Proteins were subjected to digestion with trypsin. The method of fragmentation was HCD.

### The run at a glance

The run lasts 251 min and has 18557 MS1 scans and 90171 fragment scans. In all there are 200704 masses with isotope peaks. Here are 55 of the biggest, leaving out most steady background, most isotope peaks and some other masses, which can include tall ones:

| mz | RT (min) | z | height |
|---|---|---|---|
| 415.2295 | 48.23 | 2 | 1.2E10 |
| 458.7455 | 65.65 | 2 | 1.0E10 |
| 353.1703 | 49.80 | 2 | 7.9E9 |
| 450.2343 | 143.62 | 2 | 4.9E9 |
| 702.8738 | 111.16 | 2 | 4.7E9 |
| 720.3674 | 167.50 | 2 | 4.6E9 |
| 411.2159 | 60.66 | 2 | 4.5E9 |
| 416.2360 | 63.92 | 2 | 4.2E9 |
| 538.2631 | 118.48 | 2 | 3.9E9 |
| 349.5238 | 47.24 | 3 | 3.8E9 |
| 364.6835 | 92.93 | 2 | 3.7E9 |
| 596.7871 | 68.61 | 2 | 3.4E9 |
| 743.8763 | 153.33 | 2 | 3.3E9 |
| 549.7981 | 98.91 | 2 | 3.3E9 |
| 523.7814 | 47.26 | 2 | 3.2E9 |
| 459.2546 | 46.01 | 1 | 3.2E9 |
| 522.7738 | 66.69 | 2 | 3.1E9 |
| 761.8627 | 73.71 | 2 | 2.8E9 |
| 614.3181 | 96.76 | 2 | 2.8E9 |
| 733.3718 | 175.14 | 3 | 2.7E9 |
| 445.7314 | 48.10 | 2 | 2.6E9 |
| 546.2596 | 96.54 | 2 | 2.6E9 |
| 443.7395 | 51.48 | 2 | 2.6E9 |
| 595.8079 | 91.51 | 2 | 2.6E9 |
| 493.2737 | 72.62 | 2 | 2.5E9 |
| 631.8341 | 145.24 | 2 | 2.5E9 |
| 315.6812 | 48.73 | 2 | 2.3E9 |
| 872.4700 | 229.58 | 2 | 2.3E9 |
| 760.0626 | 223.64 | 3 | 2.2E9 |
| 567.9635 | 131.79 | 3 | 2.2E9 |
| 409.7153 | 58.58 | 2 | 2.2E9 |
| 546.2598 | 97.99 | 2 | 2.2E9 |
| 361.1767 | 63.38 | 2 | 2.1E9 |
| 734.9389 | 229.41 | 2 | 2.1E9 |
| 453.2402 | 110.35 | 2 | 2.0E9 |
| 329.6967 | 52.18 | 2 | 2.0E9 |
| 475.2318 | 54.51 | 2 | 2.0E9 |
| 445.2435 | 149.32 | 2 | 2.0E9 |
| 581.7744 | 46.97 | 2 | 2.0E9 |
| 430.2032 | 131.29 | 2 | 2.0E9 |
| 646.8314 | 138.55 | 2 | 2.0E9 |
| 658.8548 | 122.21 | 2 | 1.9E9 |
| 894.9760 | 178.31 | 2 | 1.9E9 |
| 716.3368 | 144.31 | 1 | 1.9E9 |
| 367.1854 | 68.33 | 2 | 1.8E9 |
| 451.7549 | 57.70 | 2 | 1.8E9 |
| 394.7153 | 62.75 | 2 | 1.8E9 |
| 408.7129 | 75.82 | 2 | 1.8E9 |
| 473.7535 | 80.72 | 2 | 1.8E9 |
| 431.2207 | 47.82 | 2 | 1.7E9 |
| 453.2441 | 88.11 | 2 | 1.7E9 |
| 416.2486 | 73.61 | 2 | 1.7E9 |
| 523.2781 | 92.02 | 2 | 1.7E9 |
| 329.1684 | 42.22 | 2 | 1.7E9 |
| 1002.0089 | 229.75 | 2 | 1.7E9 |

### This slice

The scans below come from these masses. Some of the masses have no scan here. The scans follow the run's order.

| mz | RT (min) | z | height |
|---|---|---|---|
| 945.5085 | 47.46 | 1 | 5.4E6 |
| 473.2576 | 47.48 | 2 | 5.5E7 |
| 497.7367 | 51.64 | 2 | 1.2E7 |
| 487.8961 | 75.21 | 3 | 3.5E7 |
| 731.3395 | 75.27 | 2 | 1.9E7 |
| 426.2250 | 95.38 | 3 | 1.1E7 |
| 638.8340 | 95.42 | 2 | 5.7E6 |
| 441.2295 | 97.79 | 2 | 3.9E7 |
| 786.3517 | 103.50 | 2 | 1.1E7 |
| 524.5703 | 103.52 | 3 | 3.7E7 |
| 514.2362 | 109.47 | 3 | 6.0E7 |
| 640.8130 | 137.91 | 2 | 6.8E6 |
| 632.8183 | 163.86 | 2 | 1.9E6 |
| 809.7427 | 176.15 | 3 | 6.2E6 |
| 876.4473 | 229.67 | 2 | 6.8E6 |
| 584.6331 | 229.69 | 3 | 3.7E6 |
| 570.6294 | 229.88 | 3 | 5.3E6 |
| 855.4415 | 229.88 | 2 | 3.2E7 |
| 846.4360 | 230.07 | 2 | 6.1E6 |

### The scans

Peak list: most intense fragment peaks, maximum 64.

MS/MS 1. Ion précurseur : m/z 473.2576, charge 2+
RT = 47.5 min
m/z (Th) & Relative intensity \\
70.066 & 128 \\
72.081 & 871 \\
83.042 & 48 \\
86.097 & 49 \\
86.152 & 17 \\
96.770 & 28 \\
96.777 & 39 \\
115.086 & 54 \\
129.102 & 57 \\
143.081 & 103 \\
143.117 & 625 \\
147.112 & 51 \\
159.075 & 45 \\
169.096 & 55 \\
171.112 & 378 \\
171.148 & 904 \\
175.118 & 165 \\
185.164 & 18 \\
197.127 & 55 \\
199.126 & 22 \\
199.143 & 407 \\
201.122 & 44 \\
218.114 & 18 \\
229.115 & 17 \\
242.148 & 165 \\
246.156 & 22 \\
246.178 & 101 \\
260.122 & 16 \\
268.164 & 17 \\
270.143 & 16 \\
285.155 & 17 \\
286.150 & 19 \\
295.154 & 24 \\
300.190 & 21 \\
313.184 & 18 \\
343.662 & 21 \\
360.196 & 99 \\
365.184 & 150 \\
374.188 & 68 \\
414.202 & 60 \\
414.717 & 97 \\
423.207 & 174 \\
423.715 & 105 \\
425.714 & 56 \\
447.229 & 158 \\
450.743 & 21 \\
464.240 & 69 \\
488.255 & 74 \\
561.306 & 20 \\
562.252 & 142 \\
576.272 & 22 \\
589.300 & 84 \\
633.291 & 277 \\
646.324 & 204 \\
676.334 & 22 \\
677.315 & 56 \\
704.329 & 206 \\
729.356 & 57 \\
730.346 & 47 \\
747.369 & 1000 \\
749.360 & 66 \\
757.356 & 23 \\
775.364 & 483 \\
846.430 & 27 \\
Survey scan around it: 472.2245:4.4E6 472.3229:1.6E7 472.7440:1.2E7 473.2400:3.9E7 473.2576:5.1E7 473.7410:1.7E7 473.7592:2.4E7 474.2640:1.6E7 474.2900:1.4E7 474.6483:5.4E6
Plausible peptides:
  VVTGTQANR (99%)
Assigned peaks:
175.118 y1
360.196 y3
488.255 y4
589.300 y5
295.154 y5^2
646.324 y6
747.369 y7
374.188 y7^2
846.430 y8
199.143 b2
300.190 b3
286.150 y5-H2O^2
729.356 y7-H2O
730.346 y7-NH3
365.184 y7-H2O^2
414.717 y8-H2O^2
171.148 a2
159.075 int TG
201.122 int VT
260.122 int TGT
72.081 Imm-V

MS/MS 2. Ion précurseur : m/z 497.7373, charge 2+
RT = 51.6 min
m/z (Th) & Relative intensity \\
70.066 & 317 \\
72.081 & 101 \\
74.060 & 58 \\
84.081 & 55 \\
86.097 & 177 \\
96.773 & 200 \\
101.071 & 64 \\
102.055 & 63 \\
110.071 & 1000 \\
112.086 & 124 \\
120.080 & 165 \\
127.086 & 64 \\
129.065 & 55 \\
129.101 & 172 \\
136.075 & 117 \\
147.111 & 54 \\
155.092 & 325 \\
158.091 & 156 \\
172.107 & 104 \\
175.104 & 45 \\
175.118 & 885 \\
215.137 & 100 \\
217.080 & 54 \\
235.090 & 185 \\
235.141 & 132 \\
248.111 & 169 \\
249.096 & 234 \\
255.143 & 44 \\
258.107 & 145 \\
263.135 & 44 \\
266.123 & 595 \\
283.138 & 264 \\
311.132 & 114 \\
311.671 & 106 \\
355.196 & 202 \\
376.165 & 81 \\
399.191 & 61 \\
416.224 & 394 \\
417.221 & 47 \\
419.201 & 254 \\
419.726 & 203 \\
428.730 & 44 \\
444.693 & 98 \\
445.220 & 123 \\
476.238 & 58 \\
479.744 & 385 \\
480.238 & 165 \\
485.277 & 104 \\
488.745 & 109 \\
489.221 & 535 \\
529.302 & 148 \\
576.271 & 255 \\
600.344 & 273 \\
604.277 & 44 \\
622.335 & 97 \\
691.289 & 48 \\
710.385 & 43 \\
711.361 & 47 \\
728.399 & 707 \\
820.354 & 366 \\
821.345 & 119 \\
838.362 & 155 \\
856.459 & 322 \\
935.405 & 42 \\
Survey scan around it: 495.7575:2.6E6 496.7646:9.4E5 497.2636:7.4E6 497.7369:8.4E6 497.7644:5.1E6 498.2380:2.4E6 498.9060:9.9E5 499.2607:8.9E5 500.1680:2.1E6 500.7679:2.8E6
Plausible peptides:
  RFDANTDR (95%)
Assigned peaks:
175.118 y1
576.271 y5
691.289 y6
838.362 y7
419.201 b3
604.277 b5
820.354 b7
158.091 y1-NH3
821.345 y7-NH3
489.221 precursor-NH3^2
74.060 Imm-T
112.086 Imm-R-NH3
120.080 Imm-F

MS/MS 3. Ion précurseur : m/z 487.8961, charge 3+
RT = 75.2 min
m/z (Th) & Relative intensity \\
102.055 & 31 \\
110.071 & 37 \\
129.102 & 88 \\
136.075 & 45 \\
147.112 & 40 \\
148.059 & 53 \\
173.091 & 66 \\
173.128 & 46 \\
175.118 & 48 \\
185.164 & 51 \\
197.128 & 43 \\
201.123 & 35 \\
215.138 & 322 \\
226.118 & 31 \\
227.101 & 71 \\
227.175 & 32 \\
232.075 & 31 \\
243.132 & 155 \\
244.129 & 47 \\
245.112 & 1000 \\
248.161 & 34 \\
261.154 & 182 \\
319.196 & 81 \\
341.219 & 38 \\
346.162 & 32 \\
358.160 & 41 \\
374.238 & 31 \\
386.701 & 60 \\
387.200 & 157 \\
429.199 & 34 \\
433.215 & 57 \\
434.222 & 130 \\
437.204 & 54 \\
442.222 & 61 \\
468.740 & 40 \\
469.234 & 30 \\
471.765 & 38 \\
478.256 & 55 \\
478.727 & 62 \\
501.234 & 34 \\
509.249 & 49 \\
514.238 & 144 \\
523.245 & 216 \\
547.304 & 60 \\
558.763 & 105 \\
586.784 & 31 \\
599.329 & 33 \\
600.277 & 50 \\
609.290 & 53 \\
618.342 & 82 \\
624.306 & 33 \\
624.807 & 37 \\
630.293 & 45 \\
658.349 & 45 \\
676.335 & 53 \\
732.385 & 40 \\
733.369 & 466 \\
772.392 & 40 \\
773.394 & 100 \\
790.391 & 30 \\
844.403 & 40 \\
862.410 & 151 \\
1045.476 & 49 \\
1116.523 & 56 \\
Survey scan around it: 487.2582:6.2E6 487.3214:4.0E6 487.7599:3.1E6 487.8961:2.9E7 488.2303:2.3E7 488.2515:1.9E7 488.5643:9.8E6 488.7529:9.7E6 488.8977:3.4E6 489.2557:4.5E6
Plausible peptides:
  KGHYLNC[+57.0215]TAATPE (99%)
Assigned peaks:
148.059 y1
245.112 y2
346.162 y3
599.329 b5
437.204 b7^2
1045.476 b9
523.245 b9^2
1116.523 b10
558.763 b10^2
609.290 b11^2
227.101 y2-H2O
478.727 b8-H2O^2
514.238 b9-H2O^2
600.277 b11-H2O^2
226.118 int TAA-H2O
244.129 int TAA
102.055 Imm-E
110.071 Imm-H
136.075 Imm-Y

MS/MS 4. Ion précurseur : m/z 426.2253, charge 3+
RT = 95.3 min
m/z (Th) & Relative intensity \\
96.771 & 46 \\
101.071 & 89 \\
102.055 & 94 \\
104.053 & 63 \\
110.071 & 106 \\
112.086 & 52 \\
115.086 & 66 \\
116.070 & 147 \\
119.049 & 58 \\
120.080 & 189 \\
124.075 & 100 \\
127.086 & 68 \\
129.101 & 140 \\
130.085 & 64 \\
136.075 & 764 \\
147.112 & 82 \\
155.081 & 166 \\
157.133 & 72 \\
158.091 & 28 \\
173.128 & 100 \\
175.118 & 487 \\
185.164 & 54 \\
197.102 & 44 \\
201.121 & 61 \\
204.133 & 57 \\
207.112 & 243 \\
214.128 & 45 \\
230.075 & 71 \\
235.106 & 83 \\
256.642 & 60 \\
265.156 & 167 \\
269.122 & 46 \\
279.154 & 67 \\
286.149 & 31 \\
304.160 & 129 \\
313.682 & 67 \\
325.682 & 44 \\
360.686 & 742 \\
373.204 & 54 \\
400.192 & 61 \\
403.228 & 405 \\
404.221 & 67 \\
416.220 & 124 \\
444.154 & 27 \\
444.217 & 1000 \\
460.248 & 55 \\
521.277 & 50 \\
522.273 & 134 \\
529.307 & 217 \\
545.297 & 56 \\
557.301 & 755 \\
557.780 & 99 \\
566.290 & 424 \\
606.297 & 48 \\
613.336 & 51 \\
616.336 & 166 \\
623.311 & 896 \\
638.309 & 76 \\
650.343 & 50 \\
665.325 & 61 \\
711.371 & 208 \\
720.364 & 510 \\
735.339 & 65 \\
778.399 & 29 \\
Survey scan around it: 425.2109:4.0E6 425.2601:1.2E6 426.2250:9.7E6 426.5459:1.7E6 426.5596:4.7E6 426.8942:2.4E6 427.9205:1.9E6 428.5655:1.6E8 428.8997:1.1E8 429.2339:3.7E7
Plausible peptides:
  GRSE[+14.0157]LPGYVER (85%)
Assigned peaks:
175.118 y1
304.160 y2
403.228 y3
566.290 y4
623.311 y5
720.364 y6
360.686 y6^2
214.128 b2
444.217 b4
557.301 b5
279.154 b5^2
711.371 b7
158.091 y1-NH3
286.149 y2-H2O
197.102 b2-NH3
416.220 a4
529.307 a5
127.086 int PG-CO
155.081 int PG
102.055 Imm-E
112.086 Imm-R-NH3
136.075 Imm-Y

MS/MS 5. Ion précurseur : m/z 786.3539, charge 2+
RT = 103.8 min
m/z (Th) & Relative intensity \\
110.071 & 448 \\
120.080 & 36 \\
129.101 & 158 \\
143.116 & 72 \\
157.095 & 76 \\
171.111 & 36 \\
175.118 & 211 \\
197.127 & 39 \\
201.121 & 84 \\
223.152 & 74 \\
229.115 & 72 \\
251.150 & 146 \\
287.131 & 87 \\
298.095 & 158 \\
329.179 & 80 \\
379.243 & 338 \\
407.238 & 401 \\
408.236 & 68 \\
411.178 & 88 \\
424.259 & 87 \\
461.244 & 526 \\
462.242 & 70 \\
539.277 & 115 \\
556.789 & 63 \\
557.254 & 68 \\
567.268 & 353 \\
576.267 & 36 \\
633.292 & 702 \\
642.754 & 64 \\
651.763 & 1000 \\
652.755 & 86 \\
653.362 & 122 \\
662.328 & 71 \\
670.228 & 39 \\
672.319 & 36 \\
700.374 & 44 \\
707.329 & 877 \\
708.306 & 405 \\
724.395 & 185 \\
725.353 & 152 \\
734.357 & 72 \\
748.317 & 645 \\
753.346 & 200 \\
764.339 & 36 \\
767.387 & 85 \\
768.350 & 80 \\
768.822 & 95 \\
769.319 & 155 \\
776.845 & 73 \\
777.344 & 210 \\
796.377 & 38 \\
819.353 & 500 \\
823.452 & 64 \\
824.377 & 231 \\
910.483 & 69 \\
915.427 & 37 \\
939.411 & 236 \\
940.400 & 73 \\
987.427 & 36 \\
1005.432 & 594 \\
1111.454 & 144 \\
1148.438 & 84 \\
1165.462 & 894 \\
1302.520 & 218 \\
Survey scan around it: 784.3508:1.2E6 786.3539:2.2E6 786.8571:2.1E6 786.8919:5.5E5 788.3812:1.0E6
Plausible peptides:
  GVLHC[+57.0215]WAN[+0.9840]GDGTQR (99%)
Assigned peaks:
175.118 y1
461.244 y4
576.267 y5
633.292 y6
748.317 y7
819.353 y8
1005.432 y9
1165.462 y10
1302.520 y11
651.763 y11^2
708.306 y12^2
157.095 b2
407.238 b4
567.268 b5
753.346 b6
824.377 b7
939.411 b8
1111.454 b10
987.427 y9-H2O
1148.438 y10-NH3
642.754 y11-H2O^2
129.101 a2
379.243 a4
725.353 a6
777.344 precursor-H2O^2
223.152 int LH-CO
251.150 int LH
287.131 int GTQ
298.095 int HC[+57.0215]
411.178 int LHC[+57.0215]
110.071 Imm-H

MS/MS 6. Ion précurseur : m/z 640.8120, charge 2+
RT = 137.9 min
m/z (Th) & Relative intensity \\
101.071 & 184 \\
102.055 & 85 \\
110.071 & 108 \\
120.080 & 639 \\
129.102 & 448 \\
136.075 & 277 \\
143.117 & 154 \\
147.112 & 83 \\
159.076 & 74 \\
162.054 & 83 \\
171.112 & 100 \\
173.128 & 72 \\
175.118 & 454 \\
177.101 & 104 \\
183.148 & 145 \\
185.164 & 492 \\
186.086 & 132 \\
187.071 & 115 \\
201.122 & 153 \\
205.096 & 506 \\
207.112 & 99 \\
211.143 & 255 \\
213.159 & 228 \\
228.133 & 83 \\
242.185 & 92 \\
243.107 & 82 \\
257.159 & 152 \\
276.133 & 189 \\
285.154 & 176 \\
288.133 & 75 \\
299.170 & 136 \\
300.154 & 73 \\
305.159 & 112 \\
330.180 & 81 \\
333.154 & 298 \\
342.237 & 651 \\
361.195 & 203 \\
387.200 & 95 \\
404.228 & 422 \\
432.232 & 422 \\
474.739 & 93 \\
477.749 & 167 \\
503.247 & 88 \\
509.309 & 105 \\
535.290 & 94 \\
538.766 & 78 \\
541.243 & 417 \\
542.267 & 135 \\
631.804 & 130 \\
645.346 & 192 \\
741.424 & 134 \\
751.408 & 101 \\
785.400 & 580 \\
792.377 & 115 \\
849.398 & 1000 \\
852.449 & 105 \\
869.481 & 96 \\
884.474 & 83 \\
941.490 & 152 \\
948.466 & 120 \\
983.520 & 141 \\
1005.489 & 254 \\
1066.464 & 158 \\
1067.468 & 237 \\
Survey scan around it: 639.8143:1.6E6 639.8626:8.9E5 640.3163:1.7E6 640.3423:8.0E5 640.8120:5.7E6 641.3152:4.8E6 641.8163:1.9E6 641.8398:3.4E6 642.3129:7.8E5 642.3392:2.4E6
Plausible peptides:
  FGAGVGM[+15.9949]NVAWR (99%)
Assigned peaks:
175.118 y1
361.195 y2
432.232 y3
645.346 y5
792.377 y6
948.466 y8
474.739 y8^2
1005.489 y9
503.247 y9^2
538.766 y10^2
205.096 b2
276.133 b3
333.154 b4
785.400 y7-CH4SO
884.474 y8-CH4SO
941.490 y9-CH4SO
177.101 a2
305.159 a4
631.804 precursor-H2O^2
186.086 int GAG
228.133 int AGV
285.154 int NVA
120.080 Imm-F

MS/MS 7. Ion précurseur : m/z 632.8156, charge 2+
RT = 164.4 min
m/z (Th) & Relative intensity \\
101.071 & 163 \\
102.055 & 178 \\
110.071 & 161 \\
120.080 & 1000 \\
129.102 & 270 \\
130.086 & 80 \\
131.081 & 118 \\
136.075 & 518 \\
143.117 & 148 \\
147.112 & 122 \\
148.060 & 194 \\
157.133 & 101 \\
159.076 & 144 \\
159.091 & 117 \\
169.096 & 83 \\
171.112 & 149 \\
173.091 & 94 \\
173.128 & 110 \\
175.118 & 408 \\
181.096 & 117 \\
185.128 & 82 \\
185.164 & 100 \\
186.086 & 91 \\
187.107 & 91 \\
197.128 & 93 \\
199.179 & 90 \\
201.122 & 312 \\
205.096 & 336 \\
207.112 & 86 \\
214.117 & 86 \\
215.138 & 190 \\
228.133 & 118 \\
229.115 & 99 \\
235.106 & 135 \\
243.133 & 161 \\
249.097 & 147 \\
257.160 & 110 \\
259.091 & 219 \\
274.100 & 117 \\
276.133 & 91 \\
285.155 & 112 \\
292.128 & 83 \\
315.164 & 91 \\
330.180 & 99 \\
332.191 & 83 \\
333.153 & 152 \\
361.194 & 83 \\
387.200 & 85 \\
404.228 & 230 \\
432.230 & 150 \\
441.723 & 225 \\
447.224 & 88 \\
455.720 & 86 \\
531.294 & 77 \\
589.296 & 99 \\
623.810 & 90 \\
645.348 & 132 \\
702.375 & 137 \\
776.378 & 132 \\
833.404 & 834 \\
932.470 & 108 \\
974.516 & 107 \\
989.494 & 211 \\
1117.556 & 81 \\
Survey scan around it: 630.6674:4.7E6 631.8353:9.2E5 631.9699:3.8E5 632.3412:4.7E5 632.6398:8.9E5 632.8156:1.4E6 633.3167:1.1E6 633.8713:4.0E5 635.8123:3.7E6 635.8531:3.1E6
Compared with scan 6, the neutral mass is about 15.99 Da lighter. Shared peaks include scan 6's b2, b3, b4, y1, y2 and y5. Moved by the same mass: that scan's y6 to 776.378, y8 to 932.470, y9 to 989.494.
Plausible peptides:
  FGAGVGMNVAWR (99%)
Assigned peaks:
175.118 y1
361.194 y2
531.294 y4
645.348 y5
776.378 y6
932.470 y8
989.494 y9
1117.556 y11
205.096 b2
276.133 b3
333.153 b4
432.230 b5
833.404 b9
404.228 a5
623.810 precursor-H2O^2
186.086 int GAG
214.117 int GVG
228.133 int AGV
285.155 int NVA
120.080 Imm-F
159.091 Imm-W

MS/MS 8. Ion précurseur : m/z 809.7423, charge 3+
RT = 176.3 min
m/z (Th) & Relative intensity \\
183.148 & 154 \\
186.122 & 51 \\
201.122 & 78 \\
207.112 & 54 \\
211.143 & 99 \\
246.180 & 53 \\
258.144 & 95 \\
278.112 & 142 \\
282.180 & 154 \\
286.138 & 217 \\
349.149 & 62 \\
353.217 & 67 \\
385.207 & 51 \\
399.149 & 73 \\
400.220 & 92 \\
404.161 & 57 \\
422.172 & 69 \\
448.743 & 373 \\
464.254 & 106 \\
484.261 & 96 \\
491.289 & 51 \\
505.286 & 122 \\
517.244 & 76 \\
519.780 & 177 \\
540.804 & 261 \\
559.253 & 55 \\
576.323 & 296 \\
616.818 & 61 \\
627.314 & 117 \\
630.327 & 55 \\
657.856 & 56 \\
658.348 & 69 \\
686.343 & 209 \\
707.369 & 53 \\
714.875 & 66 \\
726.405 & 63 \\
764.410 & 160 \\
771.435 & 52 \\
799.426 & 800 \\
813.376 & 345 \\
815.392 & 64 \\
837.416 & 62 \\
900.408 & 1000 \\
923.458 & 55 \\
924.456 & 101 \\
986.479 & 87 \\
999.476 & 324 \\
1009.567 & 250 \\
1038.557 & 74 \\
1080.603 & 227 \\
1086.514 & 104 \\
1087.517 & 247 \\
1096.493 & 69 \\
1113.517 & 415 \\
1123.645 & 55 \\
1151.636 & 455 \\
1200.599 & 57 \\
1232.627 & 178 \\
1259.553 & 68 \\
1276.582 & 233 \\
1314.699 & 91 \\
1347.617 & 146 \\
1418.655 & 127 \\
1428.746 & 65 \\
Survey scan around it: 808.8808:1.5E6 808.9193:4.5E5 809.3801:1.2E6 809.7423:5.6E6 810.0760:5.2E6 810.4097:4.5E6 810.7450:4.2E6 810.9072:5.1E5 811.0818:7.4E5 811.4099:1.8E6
Plausible peptides:
  LRGESE[+14.0157]LPIAAYNVSGEYAM[+15.9949]VK (30%)
  LR[+14.0157]GESELPIAAYNVSGEYAM[+15.9949]VK (30%)
  LRGE[+14.0157]SELPIAAYNVSGEYAM[+15.9949]VK (25%)
Positional isomers that this scan does not fully resolve.
Assigned peaks, taking the likeliest candidate:
246.180 y2
464.254 y4
627.314 y5
813.376 y7
900.408 y8
999.476 y9
1113.517 y10
1276.582 y11
1347.617 y12
1418.655 y13
986.479 y18^2
686.343 b6
799.426 b7
400.220 b7^2
448.743 b8^2
1009.567 b9
505.286 b9^2
1080.603 b10
540.804 b10^2
1151.636 b11
576.323 b11^2
1314.699 b12
657.856 b12^2
1428.746 b13
714.875 b13^2
764.410 b14^2
1096.493 y10-NH3
1259.553 y11-NH3
658.348 a6
771.435 a7
1123.645 a11
183.148 int LP-CO
211.143 int LP
278.112 int YN
282.180 int PIA
349.149 int AYN
353.217 int PIAA

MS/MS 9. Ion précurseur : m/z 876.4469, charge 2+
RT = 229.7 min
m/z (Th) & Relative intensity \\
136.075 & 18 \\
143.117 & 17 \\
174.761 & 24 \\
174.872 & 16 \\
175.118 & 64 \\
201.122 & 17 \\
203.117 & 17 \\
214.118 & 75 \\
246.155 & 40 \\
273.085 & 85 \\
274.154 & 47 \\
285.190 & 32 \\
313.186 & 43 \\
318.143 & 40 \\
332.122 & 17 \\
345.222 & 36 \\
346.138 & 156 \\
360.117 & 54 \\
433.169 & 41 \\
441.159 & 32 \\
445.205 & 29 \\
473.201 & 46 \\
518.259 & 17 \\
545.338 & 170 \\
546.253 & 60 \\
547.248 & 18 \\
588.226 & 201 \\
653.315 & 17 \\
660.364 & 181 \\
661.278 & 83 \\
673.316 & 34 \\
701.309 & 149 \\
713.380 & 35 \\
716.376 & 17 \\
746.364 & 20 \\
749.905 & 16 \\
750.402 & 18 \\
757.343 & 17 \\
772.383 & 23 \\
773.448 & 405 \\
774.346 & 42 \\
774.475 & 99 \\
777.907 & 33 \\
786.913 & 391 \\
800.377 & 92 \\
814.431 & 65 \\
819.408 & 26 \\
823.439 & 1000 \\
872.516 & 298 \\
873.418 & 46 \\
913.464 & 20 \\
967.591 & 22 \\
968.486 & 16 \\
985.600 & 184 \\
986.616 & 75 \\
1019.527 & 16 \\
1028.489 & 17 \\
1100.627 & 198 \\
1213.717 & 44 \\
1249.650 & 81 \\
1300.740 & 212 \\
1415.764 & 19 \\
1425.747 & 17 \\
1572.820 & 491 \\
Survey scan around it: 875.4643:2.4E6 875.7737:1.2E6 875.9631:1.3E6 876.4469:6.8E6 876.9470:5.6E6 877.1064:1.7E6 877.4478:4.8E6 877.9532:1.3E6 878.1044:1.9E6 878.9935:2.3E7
Plausible peptides:
  [+42.0106]-MYDSLDLVIDSIVAR (99%)
Assigned peaks:
175.118 y1
246.155 y2
345.222 y3
545.338 y5
660.364 y6
773.448 y7
872.516 y8
985.600 y9
1100.627 y10
1213.717 y11
1300.740 y12
1415.764 y13
967.591 y9-H2O
136.075 Imm-Y

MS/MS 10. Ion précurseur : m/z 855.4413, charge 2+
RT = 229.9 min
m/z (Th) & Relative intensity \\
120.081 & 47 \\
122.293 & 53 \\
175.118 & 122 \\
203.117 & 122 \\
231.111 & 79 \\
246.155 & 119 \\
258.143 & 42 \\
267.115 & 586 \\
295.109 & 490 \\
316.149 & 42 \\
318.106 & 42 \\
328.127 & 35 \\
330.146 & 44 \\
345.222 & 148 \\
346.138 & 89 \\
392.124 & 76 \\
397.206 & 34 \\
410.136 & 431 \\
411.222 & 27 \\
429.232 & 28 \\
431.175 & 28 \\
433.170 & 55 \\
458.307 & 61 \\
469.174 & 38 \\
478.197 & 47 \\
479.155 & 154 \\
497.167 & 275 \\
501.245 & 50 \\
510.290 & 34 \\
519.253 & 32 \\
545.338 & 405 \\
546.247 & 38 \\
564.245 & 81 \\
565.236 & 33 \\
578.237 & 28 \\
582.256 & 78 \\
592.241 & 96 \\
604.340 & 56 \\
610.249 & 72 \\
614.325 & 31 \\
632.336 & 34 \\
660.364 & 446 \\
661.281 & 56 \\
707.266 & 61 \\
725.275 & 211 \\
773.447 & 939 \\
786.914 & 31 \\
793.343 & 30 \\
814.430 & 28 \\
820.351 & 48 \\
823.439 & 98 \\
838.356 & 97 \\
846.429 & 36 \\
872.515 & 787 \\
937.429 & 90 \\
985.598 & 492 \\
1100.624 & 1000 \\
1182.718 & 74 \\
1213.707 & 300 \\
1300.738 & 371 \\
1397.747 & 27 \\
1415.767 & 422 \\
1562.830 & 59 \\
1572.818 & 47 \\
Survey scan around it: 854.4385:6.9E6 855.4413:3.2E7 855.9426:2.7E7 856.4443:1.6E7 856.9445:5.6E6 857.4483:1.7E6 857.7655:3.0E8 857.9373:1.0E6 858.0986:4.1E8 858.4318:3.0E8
Relative to scan 9, this peptide measures about 42.01 Da lighter. The peaks in common include scan 9's y6, y7, y8, y9, y10, y11, y12 and y13.
Plausible peptides:
  MYDSLDLVIDSIVAR (99%)
Assigned peaks:
175.118 y1
246.155 y2
345.222 y3
458.307 y4
545.338 y5
660.364 y6
773.447 y7
872.515 y8
985.598 y9
1100.624 y10
1213.707 y11
1300.738 y12
1415.767 y13
295.109 b2
410.136 b3
497.167 b4
610.249 b5
725.275 b6
838.356 b7
937.429 b8
1397.747 y13-H2O
392.124 b3-H2O
479.155 b4-H2O
592.241 b5-H2O
707.266 b6-H2O
820.351 b7-H2O
267.115 a2
469.174 a4
582.256 a5
846.429 precursor-H2O^2
316.149 int DSL
429.232 int SLDL
431.175 int DSLD

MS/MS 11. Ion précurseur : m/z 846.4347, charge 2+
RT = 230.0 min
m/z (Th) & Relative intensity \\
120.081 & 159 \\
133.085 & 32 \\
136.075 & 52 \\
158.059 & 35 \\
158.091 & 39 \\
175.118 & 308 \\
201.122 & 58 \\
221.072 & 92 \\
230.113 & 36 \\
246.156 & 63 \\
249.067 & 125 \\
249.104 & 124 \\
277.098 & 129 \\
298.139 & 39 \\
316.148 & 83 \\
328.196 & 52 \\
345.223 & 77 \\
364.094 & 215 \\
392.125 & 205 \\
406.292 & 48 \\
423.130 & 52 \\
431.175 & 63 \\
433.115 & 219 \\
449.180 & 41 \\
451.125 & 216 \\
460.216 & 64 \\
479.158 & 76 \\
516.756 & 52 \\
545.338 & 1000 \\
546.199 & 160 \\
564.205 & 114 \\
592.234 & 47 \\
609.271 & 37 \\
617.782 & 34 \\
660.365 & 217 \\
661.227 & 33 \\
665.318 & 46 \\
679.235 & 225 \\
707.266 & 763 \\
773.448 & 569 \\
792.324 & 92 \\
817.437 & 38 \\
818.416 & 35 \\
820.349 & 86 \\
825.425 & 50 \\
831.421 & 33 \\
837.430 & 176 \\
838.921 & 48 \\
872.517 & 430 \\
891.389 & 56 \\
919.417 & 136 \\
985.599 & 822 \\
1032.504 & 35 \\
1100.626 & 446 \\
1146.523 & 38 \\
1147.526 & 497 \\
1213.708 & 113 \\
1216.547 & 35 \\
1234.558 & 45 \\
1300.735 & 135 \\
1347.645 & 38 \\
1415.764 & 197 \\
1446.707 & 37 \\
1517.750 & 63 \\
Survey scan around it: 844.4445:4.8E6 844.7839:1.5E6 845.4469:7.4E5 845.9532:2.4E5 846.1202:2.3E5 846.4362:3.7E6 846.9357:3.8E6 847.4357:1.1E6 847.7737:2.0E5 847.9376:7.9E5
Plausible peptides: unknown

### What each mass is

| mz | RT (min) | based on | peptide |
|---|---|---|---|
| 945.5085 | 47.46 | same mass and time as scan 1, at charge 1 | VVTGTQANR |
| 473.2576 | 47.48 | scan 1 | VVTGTQANR |
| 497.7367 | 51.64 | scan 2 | RFDANTDR |
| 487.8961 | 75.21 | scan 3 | KGHYLNC[+57.0215]TAATPE |
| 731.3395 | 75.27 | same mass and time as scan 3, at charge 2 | KGHYLNC[+57.0215]TAATPE |
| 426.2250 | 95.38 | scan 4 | GRSE[+14.0157]LPGYVER |
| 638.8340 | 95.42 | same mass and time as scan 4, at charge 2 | GRSE[+14.0157]LPGYVER |
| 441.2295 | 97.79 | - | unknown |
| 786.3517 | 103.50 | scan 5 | GVLHC[+57.0215]WAN[+0.9840]GDGTQR |
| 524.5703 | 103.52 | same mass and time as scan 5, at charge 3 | GVLHC[+57.0215]WAN[+0.9840]GDGTQR |
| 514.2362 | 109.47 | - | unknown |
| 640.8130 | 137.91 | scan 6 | FGAGVGM[+15.9949]NVAWR |
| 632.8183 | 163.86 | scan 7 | FGAGVGMNVAWR |
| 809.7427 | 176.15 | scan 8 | LRGESE[+14.0157]LPIAAYNVSGEYAM[+15.9949]VK (site uncertain) |
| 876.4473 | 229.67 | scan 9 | [+42.0106]-MYDSLDLVIDSIVAR |
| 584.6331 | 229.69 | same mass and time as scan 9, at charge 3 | [+42.0106]-MYDSLDLVIDSIVAR |
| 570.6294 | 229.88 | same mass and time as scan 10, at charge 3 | MYDSLDLVIDSIVAR |
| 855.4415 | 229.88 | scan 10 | MYDSLDLVIDSIVAR |
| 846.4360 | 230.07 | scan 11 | unknown |